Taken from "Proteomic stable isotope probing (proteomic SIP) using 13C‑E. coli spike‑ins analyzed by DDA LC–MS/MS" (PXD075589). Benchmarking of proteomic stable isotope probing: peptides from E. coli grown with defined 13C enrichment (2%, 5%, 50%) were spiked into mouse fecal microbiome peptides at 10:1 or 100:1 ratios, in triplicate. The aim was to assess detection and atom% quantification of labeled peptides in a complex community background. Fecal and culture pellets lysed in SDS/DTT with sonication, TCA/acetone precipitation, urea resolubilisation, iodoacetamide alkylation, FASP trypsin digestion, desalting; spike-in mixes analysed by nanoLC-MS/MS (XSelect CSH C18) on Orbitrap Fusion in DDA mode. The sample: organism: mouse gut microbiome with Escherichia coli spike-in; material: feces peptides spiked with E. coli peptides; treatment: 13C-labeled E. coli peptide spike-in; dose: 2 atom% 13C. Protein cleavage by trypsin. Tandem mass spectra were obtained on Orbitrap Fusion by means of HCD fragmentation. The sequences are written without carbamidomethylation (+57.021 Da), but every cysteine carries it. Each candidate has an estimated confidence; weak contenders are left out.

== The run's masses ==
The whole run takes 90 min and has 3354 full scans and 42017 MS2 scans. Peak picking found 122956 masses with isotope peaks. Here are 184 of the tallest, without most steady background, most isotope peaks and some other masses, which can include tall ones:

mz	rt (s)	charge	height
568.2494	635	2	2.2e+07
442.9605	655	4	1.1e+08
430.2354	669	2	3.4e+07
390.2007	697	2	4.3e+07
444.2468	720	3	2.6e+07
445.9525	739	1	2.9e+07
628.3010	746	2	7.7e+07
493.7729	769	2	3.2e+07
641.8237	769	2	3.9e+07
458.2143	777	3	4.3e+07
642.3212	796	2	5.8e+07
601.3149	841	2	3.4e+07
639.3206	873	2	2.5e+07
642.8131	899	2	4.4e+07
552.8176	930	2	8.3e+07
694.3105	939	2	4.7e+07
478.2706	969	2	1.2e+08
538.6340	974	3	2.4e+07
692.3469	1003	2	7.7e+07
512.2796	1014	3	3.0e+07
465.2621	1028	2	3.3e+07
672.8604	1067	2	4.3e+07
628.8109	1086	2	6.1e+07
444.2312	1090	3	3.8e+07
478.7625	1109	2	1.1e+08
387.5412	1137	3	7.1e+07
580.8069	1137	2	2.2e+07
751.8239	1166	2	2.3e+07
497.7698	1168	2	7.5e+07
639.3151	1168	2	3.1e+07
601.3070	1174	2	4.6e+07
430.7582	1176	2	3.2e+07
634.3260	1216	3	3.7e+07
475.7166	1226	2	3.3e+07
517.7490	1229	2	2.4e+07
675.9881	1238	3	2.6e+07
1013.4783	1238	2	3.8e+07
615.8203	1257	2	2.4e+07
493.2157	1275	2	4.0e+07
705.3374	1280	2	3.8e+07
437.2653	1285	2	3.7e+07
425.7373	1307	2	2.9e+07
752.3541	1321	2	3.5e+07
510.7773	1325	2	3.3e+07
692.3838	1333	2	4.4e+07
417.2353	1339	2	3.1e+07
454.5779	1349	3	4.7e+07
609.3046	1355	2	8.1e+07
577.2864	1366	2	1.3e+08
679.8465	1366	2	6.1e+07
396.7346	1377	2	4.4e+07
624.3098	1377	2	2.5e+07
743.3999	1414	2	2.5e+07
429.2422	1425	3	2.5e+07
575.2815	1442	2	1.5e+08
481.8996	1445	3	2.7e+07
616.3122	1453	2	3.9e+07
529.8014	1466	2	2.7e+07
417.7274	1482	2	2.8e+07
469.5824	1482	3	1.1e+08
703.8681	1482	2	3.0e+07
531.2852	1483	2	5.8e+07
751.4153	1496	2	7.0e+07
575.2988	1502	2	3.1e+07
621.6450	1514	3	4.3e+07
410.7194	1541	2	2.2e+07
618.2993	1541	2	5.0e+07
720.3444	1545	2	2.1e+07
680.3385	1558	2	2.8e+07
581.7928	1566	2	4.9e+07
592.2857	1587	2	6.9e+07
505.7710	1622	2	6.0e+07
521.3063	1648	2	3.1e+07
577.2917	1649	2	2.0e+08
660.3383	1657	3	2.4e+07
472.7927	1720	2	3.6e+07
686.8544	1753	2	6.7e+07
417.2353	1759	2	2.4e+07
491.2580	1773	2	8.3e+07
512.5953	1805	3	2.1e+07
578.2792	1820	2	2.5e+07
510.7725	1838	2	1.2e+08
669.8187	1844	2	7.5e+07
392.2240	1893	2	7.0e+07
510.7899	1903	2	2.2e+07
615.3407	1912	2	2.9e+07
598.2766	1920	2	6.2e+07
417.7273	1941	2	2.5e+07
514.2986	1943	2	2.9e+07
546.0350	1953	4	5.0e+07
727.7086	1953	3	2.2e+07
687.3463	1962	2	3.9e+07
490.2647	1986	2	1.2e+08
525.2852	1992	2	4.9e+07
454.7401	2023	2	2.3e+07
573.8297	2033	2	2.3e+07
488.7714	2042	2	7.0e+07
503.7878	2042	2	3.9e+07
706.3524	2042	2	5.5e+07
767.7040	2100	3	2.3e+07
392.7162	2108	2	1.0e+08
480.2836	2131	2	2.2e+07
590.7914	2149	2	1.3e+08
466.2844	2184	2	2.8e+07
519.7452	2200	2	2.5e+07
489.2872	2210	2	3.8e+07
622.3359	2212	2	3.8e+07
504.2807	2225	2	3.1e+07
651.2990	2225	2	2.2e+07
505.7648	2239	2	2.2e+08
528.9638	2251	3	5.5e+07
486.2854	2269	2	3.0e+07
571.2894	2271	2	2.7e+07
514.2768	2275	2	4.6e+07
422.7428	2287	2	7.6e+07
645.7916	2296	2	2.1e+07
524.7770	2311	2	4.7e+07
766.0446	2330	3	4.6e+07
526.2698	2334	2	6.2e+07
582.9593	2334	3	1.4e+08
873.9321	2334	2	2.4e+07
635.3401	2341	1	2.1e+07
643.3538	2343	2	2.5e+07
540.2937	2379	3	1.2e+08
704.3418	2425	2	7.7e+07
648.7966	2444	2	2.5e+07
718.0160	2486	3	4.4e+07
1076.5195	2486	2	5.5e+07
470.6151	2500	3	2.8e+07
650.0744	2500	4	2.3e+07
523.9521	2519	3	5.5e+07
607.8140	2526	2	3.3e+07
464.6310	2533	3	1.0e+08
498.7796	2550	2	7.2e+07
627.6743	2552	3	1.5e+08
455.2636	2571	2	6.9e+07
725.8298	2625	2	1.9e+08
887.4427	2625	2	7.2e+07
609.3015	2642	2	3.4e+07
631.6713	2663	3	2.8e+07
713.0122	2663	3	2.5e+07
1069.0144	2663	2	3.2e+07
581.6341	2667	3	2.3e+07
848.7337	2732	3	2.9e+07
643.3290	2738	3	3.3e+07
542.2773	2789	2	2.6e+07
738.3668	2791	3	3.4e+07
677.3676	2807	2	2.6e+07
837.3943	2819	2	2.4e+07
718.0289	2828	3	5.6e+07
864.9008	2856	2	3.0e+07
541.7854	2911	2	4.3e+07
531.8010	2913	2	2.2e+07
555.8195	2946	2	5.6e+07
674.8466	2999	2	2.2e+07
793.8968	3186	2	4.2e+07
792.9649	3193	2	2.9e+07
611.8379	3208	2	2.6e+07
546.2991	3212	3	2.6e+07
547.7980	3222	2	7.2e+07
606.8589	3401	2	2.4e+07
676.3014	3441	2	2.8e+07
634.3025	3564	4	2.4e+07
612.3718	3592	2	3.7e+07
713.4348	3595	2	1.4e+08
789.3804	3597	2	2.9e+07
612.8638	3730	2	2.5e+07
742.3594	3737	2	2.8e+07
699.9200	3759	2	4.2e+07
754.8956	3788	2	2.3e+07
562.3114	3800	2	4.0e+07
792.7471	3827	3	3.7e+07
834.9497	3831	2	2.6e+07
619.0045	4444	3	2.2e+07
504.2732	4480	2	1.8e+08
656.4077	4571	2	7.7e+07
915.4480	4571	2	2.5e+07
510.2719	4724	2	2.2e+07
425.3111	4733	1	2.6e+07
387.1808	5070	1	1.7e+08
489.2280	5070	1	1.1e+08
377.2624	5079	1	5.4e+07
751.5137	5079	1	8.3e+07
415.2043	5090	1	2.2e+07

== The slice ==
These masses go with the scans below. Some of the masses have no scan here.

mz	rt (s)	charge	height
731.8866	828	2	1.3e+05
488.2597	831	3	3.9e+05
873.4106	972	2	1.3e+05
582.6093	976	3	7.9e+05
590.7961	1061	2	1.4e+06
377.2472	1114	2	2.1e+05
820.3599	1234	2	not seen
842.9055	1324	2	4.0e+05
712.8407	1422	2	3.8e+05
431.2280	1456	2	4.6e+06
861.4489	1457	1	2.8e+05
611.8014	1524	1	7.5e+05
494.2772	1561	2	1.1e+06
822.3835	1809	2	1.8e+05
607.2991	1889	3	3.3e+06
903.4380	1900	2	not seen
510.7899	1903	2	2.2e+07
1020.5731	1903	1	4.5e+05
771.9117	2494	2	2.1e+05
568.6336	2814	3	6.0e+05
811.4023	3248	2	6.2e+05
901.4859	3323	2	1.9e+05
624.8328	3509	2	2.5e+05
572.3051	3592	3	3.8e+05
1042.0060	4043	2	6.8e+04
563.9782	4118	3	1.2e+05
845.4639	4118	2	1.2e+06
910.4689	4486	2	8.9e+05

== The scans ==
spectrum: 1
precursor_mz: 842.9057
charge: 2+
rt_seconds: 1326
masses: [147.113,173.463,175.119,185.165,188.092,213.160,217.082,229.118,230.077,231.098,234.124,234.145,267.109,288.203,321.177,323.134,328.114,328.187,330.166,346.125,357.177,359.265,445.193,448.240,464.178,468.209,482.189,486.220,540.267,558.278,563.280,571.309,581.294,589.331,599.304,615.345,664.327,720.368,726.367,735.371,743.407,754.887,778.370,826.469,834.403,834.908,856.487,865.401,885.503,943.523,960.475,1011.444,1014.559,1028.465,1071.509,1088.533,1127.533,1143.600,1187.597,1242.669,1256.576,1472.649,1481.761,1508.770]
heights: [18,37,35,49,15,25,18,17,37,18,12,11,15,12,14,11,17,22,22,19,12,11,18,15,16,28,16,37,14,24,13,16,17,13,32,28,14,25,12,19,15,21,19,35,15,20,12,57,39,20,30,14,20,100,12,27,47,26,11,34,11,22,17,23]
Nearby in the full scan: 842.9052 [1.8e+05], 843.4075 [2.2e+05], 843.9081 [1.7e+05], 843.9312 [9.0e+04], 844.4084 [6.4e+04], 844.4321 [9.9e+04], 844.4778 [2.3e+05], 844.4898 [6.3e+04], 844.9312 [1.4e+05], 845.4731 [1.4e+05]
Leading candidate: VLDTEVYSNTGGQSSK
Posterior probability: 99%
Other candidates: none close
Explained peaks:
147.113 y1
185.165 a2
213.160 b2
234.145 y2
321.177 y3
328.114 internal DTE-18
328.187 b3
330.166 internal LDT
346.125 internal DTE
445.193 internal DTEV
540.267 b5-18
558.278 b5
563.280 y6
664.327 y7
778.370 y8
865.401 y9
1011.444 y10-17
1028.465 y10
1127.533 y11
1256.576 y12
1472.649 y14

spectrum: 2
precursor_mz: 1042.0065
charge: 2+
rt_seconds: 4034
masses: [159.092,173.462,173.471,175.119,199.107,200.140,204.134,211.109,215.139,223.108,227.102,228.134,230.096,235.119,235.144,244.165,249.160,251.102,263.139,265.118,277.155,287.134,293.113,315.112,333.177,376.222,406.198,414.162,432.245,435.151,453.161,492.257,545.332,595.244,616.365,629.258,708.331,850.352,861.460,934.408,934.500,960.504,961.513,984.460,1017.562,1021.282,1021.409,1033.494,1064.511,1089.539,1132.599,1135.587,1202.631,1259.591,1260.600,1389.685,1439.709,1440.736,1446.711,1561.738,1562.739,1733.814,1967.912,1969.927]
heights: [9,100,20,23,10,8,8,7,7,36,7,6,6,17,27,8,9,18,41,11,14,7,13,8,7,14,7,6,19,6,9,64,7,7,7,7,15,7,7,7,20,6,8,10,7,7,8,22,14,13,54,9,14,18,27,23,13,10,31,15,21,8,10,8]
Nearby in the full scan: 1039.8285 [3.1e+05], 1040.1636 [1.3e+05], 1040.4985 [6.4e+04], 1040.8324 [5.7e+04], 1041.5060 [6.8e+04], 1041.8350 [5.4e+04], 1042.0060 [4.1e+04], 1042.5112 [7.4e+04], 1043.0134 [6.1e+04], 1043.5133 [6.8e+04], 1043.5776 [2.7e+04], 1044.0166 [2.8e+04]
Leading candidate: EYISSNWIETNEAIVEGK isolated at M+1
Posterior probability: 90%
Other candidates: none close
Explained peaks:
159.092 Imm-W
204.134 y2
265.118 a2
293.113 b2
333.177 y3
406.198 b3
432.245 y4
545.332 y5
616.365 y6
960.504 y9
961.513 y9 13C
1089.539 y10
1202.631 y11

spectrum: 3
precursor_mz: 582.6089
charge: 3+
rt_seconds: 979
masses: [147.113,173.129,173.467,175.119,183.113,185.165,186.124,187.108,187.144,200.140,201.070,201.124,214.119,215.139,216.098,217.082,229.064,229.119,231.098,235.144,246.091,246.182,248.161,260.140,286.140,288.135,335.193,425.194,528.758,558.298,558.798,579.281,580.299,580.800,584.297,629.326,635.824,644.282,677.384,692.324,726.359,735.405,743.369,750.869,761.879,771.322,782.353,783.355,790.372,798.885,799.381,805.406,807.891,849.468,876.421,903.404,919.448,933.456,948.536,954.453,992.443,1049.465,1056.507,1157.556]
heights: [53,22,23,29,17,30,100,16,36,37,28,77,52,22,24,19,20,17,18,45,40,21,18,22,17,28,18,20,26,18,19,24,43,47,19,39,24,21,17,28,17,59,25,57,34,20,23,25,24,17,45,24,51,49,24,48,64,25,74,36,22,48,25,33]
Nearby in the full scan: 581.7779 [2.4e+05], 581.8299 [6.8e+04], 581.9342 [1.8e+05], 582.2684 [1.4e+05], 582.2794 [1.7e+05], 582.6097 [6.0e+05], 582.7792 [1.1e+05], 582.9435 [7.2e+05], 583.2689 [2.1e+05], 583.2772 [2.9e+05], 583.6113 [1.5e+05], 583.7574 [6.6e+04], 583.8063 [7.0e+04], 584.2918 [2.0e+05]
Leading candidate: MNTEITHNLNENSTK
Posterior probability: 99%
Other candidates: none close
Explained peaks:
147.113 y1
229.064 b2-17
246.091 b2
248.161 y2
335.193 y3
528.758 y9^2
579.281 y10^2
635.824 y11^2
692.324 y6
750.869 y13^2
798.885 y14-18^2
799.381 y14-17^2
805.406 y7
807.891 y14^2
919.448 y8
1056.507 y9
1157.556 y10

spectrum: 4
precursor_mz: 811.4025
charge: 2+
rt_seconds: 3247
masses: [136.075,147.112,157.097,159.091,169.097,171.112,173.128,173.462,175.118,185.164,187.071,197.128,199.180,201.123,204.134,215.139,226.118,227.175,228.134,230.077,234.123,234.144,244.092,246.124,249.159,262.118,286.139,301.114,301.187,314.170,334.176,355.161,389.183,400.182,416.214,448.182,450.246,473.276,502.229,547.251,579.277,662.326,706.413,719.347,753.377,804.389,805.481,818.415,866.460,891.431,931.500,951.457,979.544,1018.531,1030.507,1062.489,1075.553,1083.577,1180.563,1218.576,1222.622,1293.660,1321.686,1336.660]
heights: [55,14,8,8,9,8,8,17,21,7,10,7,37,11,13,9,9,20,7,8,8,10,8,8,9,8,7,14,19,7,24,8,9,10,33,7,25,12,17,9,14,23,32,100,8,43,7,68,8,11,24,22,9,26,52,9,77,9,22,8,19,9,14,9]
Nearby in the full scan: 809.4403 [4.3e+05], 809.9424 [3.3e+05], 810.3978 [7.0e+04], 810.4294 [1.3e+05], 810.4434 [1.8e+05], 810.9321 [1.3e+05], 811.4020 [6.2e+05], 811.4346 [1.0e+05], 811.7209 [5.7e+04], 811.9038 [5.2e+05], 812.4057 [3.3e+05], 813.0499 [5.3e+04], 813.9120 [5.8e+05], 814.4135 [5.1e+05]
Leading candidate: VGENFGSIVGPDFQR
Posterior probability: 99%
Other candidates: none close
Explained peaks:
157.097 b2
173.128 internal SI-28
175.118 y1
187.071 internal GE
201.123 internal SI
234.123 internal NF-28
244.092 internal EN
262.118 internal NF
286.139 b3
301.114 internal GEN
400.182 b4
448.182 internal GENF
450.246 y3
547.251 b5
662.326 y5
719.347 y6
804.389 b8
818.415 y7
931.500 y8
1018.531 y9
1075.553 y10
1222.622 y11
1336.660 y12

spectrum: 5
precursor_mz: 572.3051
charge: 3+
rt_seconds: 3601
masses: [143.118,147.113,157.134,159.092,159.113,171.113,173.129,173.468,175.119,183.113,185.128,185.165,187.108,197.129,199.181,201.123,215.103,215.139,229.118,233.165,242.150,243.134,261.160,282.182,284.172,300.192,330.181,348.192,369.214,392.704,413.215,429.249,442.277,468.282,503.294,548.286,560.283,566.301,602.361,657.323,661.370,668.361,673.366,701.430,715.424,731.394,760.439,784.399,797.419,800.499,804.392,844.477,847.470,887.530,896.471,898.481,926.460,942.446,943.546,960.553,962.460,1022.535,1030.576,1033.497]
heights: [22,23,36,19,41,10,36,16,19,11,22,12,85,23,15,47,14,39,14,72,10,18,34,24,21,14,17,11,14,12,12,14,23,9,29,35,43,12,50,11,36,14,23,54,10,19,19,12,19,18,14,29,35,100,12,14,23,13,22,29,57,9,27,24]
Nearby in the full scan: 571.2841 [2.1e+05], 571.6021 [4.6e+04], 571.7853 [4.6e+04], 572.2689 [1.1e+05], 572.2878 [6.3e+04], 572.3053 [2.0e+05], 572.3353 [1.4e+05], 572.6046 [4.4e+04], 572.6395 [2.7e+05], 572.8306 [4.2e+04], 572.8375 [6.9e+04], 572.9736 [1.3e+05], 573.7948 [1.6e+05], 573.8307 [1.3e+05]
Leading candidate: ELLKDSLDQIFEHK
Posterior probability: 90%
Other candidates: none close
Explained peaks:
147.113 y1
215.139 a2
243.134 b2
284.172 y2
392.704 y6-17^2
413.215 y3
560.283 y4
566.301 p-18^3
668.361 b6-18
673.366 y5
784.399 y6-17
896.471 b8-18

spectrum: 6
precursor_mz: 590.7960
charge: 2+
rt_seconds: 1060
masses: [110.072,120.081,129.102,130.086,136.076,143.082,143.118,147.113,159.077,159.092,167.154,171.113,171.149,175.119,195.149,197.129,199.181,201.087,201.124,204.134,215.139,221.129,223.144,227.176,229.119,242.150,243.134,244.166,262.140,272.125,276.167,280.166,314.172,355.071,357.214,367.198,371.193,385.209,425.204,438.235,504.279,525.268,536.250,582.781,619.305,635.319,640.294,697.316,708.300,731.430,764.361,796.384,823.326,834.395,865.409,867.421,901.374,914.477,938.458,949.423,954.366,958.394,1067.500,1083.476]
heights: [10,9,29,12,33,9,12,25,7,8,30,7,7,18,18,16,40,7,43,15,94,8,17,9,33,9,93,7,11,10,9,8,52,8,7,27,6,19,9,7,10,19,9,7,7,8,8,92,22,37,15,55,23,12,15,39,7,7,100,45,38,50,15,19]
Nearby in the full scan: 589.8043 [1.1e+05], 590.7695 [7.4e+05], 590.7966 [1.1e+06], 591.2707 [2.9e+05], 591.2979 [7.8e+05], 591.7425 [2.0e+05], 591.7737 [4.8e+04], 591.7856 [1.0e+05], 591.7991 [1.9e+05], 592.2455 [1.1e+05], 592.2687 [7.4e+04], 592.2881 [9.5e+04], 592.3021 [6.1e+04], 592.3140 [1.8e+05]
Leading candidate: LEAAVGDSAYGK
Posterior probability: 99%
Other candidates: none close
Explained peaks:
129.102 y1-18
130.086 y1-17
136.076 Imm-Y
143.082 internal AA
143.118 internal AV-28
147.113 y1
159.077 internal SA
171.113 internal AV
201.087 internal EA
204.134 y2
215.139 a2
242.150 internal AAV
243.134 b2
272.125 internal EAA
314.172 b3
357.214 a4
367.198 y3
371.193 internal EAAV
385.209 b4
425.204 y9-18^2
438.235 y4
525.268 y5
640.294 y6
697.316 y7
796.384 y8
867.421 y9
938.458 y10
1067.500 y11

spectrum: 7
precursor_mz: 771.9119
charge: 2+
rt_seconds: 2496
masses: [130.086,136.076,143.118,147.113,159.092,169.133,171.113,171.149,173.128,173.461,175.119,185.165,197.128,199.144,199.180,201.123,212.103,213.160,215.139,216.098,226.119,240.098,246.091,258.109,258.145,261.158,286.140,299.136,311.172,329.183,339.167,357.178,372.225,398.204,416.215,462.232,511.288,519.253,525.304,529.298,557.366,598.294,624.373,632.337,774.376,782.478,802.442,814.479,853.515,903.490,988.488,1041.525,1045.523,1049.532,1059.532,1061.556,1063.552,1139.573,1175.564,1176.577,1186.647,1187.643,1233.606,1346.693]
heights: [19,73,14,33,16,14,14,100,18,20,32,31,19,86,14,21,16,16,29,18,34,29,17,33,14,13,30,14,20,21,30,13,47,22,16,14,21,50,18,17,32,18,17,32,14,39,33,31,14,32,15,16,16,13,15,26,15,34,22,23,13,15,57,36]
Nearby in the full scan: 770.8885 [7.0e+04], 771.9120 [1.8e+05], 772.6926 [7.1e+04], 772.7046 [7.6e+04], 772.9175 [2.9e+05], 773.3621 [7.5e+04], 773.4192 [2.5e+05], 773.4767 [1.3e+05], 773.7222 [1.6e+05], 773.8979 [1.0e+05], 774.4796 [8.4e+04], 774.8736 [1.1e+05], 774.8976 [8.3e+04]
Leading candidate: EQVADFAPQPVITK
Posterior probability: 90%
Other candidates: none close
Explained peaks:
130.086 y1-17
147.113 y1
240.098 b2-18
258.109 b2
329.183 a3
339.167 b3-18
357.178 b3
557.366 y5
782.478 y7
853.515 y8
1186.647 y11
1187.643 y11 13C

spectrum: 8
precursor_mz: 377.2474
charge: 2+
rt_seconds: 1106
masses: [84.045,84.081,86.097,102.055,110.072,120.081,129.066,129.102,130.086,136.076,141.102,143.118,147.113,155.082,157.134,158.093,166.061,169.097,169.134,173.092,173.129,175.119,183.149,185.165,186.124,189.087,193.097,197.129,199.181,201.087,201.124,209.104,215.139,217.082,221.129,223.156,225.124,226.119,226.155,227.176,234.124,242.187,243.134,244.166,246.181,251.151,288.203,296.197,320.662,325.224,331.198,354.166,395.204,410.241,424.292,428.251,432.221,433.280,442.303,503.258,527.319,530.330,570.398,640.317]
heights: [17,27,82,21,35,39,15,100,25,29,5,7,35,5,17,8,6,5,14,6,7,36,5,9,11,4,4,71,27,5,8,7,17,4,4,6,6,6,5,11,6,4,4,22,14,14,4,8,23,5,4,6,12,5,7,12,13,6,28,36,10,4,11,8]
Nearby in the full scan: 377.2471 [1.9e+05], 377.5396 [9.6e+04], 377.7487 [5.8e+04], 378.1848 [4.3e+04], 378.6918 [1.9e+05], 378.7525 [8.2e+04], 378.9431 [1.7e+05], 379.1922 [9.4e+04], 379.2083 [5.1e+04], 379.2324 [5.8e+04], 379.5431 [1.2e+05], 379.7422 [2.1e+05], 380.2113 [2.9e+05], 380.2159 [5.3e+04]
Leading candidate: ILVPSPK
Posterior probability: 85%
Other candidates: none close
Explained peaks:
84.081 Imm-K-17
86.097 Imm-L/I
129.102 y1-18
130.086 y1-17
147.113 y1
199.181 a2
226.155 y2-18
227.176 b2
244.166 y2
331.198 y3
410.241 y4-18
428.251 y4
527.319 y5

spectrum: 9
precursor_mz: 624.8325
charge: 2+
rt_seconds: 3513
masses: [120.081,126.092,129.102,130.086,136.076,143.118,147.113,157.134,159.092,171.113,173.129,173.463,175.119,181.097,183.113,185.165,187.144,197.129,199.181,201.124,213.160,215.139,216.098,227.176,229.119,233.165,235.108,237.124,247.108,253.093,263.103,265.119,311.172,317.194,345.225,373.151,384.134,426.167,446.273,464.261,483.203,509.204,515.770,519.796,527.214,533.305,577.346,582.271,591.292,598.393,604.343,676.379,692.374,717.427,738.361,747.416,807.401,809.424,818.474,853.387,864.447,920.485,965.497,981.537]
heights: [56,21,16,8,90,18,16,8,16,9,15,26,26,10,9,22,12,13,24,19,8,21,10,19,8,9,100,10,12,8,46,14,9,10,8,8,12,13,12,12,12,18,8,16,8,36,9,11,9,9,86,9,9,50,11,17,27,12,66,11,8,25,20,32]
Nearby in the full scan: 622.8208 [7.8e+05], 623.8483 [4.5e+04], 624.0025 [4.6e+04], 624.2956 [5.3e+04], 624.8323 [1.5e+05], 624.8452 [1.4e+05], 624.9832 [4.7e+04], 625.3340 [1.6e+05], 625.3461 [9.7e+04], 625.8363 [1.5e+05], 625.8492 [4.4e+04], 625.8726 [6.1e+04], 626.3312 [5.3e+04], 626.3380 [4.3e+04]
Leading candidate: LSQLDDLFAAR
Posterior probability: 99%
Other candidates: none close
Explained peaks:
120.081 Imm-F
173.129 a2
175.119 y1
183.113 b2-18
201.124 b2
311.172 b3-18
317.194 y3
464.261 y4
515.770 y9-18^2
577.346 y5
692.374 y6
807.401 y7
920.485 y8

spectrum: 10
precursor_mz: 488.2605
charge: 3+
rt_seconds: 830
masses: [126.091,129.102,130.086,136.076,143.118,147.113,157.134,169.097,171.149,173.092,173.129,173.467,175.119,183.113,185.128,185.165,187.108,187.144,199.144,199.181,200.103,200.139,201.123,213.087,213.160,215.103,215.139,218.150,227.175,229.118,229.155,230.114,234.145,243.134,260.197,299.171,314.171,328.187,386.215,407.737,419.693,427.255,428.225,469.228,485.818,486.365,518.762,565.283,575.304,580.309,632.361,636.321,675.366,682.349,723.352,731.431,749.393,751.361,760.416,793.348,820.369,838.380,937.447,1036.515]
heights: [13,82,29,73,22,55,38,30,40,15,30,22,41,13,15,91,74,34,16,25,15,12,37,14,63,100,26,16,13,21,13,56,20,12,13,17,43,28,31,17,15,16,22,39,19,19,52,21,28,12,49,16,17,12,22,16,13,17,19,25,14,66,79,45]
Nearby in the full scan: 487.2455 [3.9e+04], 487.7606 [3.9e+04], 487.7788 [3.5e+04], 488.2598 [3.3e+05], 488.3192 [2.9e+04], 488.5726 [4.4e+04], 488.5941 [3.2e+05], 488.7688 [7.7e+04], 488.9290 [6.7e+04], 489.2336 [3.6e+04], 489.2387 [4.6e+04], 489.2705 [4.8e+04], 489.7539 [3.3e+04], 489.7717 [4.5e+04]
Leading candidate: VDVIVVDSAHGHSK
Posterior probability: 99%
Other candidates: none close
Explained peaks:
129.102 y1-18
130.086 y1-17
147.113 y1
187.108 a2
215.103 b2
234.145 y2
314.171 b3
328.187 internal DVI
419.693 y8^2
427.255 b4
428.225 y4
469.228 y9^2
518.762 y10^2
565.283 y5
575.304 y11^2
636.321 y6
682.349 y13^2
723.352 y7
820.369 y8-18
838.380 y8
937.447 y9
1036.515 y10

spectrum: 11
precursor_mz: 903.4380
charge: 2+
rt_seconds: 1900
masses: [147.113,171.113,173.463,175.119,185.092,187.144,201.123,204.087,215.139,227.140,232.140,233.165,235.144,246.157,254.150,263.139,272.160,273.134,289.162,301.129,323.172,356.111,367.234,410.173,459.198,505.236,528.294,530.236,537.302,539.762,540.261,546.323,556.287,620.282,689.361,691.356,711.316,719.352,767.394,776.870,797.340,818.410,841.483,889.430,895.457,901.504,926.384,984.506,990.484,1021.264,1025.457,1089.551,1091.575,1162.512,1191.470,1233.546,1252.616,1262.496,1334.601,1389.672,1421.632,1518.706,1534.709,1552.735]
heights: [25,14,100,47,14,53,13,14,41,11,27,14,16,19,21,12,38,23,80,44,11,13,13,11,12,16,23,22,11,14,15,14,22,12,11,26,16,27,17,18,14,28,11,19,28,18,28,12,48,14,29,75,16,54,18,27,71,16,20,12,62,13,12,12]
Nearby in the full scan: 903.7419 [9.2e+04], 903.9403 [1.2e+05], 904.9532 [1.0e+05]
Leading candidate: GITISTAHVEYETDNR
Posterior probability: 99%
Other candidates: none close
Explained peaks:
171.113 b2
175.119 y1
254.150 b3-18
272.160 b3
289.162 y2
367.234 b4-18
505.236 y4
711.316 y12^2
797.340 y6
926.384 y7
1025.457 y8
1162.512 y9
1233.546 y10
1334.601 y11
1421.632 y12
1534.709 y13

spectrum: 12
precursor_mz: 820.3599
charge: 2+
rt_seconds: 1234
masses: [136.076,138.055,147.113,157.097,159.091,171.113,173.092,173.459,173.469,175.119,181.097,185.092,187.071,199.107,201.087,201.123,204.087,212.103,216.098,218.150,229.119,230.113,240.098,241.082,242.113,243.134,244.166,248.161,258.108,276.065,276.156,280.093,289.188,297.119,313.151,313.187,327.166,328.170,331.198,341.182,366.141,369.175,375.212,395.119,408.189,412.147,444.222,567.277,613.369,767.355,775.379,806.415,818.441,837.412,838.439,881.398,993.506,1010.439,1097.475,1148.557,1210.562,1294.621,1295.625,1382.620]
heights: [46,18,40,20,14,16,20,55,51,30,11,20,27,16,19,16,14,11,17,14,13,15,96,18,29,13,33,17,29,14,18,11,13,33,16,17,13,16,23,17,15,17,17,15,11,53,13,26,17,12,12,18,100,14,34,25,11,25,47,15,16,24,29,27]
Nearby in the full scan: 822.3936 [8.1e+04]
Leading candidate: EQGDLSENAEYDAAK
Posterior probability: 99%
Other candidates: none close
Explained peaks:
136.076 Imm-Y
147.113 y1
201.123 y2-17
218.150 y2
230.113 a2
240.098 b2-18
241.082 b2-17
258.108 b2
289.188 y3
297.119 b3-18
412.147 b4-18
567.277 y5
767.355 y7
881.398 y8
1010.439 y9
1097.475 y10
1210.562 y11
1382.620 y13

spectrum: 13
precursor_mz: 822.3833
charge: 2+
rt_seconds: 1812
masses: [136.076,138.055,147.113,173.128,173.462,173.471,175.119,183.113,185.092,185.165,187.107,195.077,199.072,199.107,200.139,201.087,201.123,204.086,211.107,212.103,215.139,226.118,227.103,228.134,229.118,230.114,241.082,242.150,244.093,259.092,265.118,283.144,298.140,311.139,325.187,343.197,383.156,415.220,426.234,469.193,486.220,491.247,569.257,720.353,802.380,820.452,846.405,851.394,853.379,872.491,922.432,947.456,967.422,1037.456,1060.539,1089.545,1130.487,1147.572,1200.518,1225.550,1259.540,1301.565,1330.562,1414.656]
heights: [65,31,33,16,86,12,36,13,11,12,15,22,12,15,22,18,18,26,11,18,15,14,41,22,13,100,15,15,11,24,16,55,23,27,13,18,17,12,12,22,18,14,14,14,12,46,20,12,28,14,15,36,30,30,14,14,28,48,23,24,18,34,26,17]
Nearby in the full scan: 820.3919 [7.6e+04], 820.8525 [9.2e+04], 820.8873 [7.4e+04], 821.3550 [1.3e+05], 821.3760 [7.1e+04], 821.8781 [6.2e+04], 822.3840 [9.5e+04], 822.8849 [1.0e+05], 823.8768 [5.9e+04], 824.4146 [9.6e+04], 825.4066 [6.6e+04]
Leading candidate: TQLTYDAMTQGTGEK
Posterior probability: 99%
Other candidates: none close
Explained peaks:
136.076 Imm-Y
147.113 y1
212.103 b2-18
230.114 b2
325.187 b3-18
343.197 b3
426.234 b4-18
491.247 y5
720.353 y7
851.394 y8
922.432 y9
1037.456 y10
1200.518 y11
1301.565 y12
1414.656 y13

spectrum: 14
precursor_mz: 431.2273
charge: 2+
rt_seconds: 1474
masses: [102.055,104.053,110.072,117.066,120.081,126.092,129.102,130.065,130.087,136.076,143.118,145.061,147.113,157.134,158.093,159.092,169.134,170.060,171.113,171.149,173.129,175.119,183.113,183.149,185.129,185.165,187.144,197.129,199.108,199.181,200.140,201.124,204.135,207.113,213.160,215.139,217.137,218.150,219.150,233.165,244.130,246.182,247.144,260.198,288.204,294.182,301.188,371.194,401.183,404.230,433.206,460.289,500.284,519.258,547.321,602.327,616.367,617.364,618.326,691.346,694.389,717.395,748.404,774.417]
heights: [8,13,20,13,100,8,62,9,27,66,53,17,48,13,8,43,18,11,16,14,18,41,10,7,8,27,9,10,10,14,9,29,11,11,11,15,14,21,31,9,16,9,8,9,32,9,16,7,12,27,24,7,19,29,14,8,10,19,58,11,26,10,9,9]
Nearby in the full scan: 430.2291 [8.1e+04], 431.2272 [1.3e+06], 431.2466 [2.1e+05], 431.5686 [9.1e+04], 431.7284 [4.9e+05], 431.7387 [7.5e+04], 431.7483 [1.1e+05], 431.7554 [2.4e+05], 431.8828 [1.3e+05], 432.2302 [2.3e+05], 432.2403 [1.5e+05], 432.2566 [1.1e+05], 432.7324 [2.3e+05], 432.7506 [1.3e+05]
Leading candidate: SGVVDWAK
Posterior probability: 99%
Other candidates: none close
Explained peaks:
117.066 a2
129.102 y1-18
130.087 y1-17
145.061 b2
147.113 y1
159.092 Imm-W
200.140 y2-18
201.124 y2-17
218.150 y2
244.130 b3
371.194 internal GVVD
401.183 internal VDW
404.230 y3
519.258 y4
618.326 y5
717.395 y6
774.417 y7

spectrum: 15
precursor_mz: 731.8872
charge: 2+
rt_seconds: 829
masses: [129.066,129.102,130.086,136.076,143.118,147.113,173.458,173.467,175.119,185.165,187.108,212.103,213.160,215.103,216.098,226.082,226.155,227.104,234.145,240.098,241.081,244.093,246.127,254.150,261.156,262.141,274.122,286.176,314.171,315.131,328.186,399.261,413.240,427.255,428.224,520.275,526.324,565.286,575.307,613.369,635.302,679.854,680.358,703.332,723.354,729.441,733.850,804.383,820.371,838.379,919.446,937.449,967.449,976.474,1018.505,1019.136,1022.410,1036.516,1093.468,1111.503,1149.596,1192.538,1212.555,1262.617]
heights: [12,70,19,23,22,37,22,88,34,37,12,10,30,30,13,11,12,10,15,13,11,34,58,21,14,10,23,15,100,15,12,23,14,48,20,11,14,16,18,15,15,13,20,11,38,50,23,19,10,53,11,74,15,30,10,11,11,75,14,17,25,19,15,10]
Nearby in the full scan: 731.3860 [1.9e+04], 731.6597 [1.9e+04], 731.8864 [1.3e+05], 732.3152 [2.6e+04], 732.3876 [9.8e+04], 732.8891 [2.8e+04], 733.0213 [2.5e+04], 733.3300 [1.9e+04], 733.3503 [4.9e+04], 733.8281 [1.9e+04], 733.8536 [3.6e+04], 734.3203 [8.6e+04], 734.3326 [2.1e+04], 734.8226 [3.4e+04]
The same neutral mass as scan 10, in a different charge state and at about the same time. The peaks in common include that scan's y2, y4, y5, y7, y8, y9, y10 and y11^2.
Leading candidate: VDVIVVDSAHGHSK
Posterior probability: 99%
Other candidates: none close
Explained peaks:
129.102 y1-18
130.086 y1-17
147.113 y1
187.108 a2
215.103 b2
234.145 y2
286.176 a3
314.171 b3
328.186 internal DVI
399.261 a4
427.255 b4
428.224 y4
526.324 b5
565.286 y5
575.307 y11^2
723.354 y7
820.371 y8-18
838.379 y8
919.446 y9-18
937.449 y9
1018.505 y10-18
1036.516 y10
1149.596 y11

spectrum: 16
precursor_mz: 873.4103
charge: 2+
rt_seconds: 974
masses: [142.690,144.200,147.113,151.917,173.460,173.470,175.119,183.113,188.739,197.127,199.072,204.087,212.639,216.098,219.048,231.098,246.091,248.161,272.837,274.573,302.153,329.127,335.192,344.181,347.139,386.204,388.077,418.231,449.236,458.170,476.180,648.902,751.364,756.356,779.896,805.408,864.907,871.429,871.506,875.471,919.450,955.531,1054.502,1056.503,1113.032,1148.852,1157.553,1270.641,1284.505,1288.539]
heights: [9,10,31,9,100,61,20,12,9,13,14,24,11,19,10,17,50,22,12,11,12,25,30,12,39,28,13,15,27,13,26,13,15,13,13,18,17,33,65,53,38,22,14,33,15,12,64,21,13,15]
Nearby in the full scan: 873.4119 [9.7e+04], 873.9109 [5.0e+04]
The same neutral mass as scan 3, in a different charge state and at about the same time. The peaks in common include scan 3's b2, y1, y2, y3, y7, y8, y9 and y10.
Leading candidate: MNTEITHNLNENSTK
Posterior probability: 99%
Other candidates: none close
Explained peaks:
147.113 y1
246.091 b2
248.161 y2
329.127 b3-18
335.192 y3
344.181 internal TEI
347.139 b3
449.236 y4
458.170 b4-18
476.180 b4
805.408 y7
919.450 y8
1054.502 b9
1056.503 y9
1157.553 y10
1270.641 y11

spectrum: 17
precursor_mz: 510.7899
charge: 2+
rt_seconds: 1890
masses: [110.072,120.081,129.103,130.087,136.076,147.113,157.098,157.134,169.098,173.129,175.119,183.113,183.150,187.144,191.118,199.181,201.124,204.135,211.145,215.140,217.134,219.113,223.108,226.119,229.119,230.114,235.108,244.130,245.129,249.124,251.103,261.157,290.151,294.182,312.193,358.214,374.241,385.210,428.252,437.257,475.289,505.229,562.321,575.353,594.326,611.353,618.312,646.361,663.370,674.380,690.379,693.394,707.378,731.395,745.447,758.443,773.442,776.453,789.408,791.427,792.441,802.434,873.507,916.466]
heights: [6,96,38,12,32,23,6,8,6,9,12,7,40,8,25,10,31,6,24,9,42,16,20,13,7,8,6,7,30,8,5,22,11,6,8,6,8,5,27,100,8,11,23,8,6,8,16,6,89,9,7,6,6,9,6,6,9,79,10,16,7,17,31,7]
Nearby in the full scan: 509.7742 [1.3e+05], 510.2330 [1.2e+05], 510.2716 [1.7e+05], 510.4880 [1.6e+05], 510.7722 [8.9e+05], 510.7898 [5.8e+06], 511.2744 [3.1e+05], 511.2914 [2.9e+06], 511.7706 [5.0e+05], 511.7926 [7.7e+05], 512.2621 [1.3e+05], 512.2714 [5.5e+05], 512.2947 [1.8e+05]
Leading candidate: FPLTSTLNK
Posterior probability: 99%
Other candidates: none close
Explained peaks:
120.081 Imm-F
129.103 y1-18
130.087 y1-17
147.113 y1
183.150 internal PL-28
187.144 internal LT-28
211.145 internal PL
215.140 internal LT
217.134 a2
244.130 y2-17
245.129 b2
261.157 y2
294.182 internal PLT-18
312.193 internal PLT
358.214 b3
374.241 y3
428.252 y8-18^2
437.257 y8^2
475.289 y4
562.321 y5
663.370 y6
758.443 y7-18
776.453 y7
873.507 y8

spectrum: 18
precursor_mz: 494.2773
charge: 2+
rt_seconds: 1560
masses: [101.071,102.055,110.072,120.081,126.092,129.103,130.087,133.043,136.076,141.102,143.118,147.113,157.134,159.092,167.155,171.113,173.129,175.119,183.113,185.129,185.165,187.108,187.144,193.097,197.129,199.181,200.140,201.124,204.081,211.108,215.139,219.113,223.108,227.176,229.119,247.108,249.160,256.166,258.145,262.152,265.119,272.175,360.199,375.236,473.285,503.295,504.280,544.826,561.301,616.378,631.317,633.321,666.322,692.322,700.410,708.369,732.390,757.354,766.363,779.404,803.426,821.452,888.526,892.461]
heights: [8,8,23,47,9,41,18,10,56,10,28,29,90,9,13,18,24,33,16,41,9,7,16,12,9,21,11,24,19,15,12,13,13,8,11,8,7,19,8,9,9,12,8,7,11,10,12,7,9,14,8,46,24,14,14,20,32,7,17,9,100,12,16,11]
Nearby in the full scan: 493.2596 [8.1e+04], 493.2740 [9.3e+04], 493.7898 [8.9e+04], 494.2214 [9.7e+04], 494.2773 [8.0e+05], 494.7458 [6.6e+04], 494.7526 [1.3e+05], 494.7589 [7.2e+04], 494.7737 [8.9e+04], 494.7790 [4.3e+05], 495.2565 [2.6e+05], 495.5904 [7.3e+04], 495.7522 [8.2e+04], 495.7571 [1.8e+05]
Leading candidate: AIAVEELSR
Posterior probability: 99%
Other candidates: none close
Explained peaks:
102.055 Imm-E
157.134 a2
175.119 y1
185.129 b2
256.166 b3
262.152 y2
375.236 y3
504.280 y4
633.321 y5
732.390 y6
803.426 y7

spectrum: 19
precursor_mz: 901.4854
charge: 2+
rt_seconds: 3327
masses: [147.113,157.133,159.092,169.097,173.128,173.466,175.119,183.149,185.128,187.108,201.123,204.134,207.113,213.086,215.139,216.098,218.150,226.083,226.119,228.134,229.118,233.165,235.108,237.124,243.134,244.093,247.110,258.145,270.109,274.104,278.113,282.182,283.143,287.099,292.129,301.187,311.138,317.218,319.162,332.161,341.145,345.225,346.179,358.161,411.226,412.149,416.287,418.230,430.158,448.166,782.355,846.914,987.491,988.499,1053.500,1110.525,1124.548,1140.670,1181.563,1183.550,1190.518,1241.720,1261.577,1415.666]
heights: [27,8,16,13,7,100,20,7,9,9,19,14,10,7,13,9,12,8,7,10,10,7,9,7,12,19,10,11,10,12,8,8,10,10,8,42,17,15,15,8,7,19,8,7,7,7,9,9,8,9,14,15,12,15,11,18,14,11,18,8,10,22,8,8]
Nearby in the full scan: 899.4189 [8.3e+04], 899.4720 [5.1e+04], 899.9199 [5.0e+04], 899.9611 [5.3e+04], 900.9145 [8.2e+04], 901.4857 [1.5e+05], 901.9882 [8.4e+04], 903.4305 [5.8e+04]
Leading candidate: SSSADITNAQNALLVVAK
Posterior probability: 90%
Other candidates: none close
Explained peaks:
147.113 y1
201.123 y2-17
218.150 y2
244.093 b3-18
317.218 y3
416.287 y4
430.158 b5-18
448.166 b5
1140.670 y11
1241.720 y12

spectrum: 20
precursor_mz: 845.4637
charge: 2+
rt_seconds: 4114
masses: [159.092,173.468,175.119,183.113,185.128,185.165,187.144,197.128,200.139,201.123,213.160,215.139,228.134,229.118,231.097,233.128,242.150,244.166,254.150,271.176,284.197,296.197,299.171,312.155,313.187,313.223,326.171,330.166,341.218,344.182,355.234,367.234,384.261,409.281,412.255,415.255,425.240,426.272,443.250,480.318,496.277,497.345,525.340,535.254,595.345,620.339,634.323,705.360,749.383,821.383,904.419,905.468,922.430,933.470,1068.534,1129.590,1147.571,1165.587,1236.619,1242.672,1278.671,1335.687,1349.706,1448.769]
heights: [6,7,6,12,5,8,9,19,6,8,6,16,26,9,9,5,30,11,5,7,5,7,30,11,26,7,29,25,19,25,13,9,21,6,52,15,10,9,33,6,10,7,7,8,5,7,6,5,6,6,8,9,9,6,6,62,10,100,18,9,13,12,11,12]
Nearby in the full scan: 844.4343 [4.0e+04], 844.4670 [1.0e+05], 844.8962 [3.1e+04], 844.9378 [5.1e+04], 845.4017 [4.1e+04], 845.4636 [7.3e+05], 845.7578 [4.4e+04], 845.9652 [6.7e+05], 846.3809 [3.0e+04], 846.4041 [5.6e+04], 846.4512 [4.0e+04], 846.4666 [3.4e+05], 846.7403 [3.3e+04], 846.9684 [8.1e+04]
Leading candidate: GAVIALPYGVEGFATPK
Posterior probability: 99%
Other candidates: none close
Explained peaks:
200.139 a3
228.134 b3
244.166 y2
284.197 internal AVI
313.223 a4
341.218 b4
355.234 internal AVIA
384.261 a5
412.255 b5
497.345 a6
525.340 b6
620.339 y6
749.383 y7
905.468 y9
1068.534 y10
1147.571 y11-18
1165.587 y11
1278.671 y12
1349.706 y13

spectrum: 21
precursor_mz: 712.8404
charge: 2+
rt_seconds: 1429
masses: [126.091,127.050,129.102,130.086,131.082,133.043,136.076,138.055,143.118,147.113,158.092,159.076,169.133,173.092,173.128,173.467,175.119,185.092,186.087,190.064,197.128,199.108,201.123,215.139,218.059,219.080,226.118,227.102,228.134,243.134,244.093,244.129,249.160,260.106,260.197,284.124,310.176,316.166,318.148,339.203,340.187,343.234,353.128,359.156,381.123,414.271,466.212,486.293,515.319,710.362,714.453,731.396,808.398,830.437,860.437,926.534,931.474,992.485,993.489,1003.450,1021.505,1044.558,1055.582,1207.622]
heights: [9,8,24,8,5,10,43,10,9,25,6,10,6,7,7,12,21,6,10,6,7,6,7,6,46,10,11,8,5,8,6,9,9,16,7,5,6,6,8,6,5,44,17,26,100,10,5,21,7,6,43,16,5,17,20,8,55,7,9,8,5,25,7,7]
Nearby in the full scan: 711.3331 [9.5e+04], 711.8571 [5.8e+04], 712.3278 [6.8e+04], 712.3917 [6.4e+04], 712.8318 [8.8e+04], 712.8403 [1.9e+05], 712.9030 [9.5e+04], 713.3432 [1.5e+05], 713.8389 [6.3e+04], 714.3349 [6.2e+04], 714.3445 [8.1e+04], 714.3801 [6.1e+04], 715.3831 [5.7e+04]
Leading candidate: CGYIAESETAPVK
Posterior probability: 99%
Other candidates: none close
Explained peaks:
129.102 y1-18
130.086 y1-17
133.043 a1
136.076 Imm-Y
147.113 y1
169.133 internal PV-28
173.092 internal TA
190.064 a2
197.128 internal PV
218.059 b2
343.234 y3
353.128 a3
381.123 b3
414.271 y4
515.319 y5
731.396 y7
860.437 y8
931.474 y9
1044.558 y10
1207.622 y11

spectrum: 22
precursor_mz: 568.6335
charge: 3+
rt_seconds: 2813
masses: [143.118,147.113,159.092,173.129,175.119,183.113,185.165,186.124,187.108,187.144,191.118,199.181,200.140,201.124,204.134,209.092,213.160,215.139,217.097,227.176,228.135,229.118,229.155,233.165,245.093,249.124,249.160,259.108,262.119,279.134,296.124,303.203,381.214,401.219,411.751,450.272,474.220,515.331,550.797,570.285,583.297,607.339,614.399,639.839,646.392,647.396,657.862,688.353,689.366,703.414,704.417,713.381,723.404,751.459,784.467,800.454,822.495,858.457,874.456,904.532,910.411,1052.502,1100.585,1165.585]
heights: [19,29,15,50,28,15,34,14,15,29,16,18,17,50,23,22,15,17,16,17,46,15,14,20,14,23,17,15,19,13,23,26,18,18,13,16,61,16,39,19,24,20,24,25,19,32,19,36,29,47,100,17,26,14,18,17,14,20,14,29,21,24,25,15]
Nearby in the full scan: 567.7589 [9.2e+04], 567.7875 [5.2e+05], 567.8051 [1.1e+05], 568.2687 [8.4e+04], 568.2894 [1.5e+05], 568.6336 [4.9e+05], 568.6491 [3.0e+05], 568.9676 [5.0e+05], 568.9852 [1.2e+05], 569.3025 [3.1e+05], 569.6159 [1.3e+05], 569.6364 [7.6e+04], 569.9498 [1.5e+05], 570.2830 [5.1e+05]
Leading candidate: FNQTLYDAHVNLLR
Posterior probability: 99%
Other candidates: none close
Explained peaks:
175.119 y1
245.093 b2-17
262.119 b2
411.751 y7^2
515.331 y4
550.797 y9^2
607.339 y10^2
614.399 y5
657.862 y11^2
713.381 y12-17^2
751.459 y6
822.495 y7
1100.585 y9

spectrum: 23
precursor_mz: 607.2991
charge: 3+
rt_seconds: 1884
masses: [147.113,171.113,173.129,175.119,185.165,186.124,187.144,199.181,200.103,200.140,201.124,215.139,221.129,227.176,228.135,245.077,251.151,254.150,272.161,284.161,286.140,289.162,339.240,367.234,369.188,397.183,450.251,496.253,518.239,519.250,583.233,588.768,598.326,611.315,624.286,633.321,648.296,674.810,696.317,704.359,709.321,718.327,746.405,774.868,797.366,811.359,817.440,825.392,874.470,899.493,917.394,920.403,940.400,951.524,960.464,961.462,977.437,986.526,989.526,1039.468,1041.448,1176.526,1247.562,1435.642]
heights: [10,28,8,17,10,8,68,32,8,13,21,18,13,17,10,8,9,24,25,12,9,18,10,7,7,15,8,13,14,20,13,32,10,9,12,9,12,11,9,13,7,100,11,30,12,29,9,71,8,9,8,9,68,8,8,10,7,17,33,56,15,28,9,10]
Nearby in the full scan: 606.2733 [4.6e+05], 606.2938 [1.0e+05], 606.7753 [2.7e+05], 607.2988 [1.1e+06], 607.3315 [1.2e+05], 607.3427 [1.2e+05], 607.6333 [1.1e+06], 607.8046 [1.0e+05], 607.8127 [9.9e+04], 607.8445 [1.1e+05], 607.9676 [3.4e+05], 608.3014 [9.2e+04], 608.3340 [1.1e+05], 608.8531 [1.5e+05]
Leading candidate: unidentified

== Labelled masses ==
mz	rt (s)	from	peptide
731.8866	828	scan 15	VDVIVVDSAHGHSK
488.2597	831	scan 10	VDVIVVDSAHGHSK
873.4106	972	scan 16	MNTEITHNLNENSTK
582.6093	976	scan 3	MNTEITHNLNENSTK
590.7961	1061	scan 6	LEAAVGDSAYGK
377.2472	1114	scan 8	ILVPSPK
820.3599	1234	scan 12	EQGDLSENAEYDAAK
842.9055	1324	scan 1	VLDTEVYSNTGGQSSK
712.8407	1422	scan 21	CGYIAESETAPVK
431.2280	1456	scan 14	SGVVDWAK
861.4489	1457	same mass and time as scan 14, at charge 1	SGVVDWAK
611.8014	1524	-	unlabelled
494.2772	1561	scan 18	AIAVEELSR
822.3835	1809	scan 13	TQLTYDAMTQGTGEK
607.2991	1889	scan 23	unlabelled
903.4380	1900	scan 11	GITISTAHVEYETDNR
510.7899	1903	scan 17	FPLTSTLNK
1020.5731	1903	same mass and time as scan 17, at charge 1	FPLTSTLNK
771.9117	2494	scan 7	EQVADFAPQPVITK
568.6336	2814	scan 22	FNQTLYDAHVNLLR
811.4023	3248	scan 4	VGENFGSIVGPDFQR
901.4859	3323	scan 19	SSSADITNAQNALLVVAK
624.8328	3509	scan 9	LSQLDDLFAAR
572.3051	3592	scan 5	ELLKDSLDQIFEHK
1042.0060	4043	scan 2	EYISSNWIETNEAIVEGK isolated at M+1
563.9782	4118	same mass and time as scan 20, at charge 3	GAVIALPYGVEGFATPK
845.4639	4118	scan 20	GAVIALPYGVEGFATPK
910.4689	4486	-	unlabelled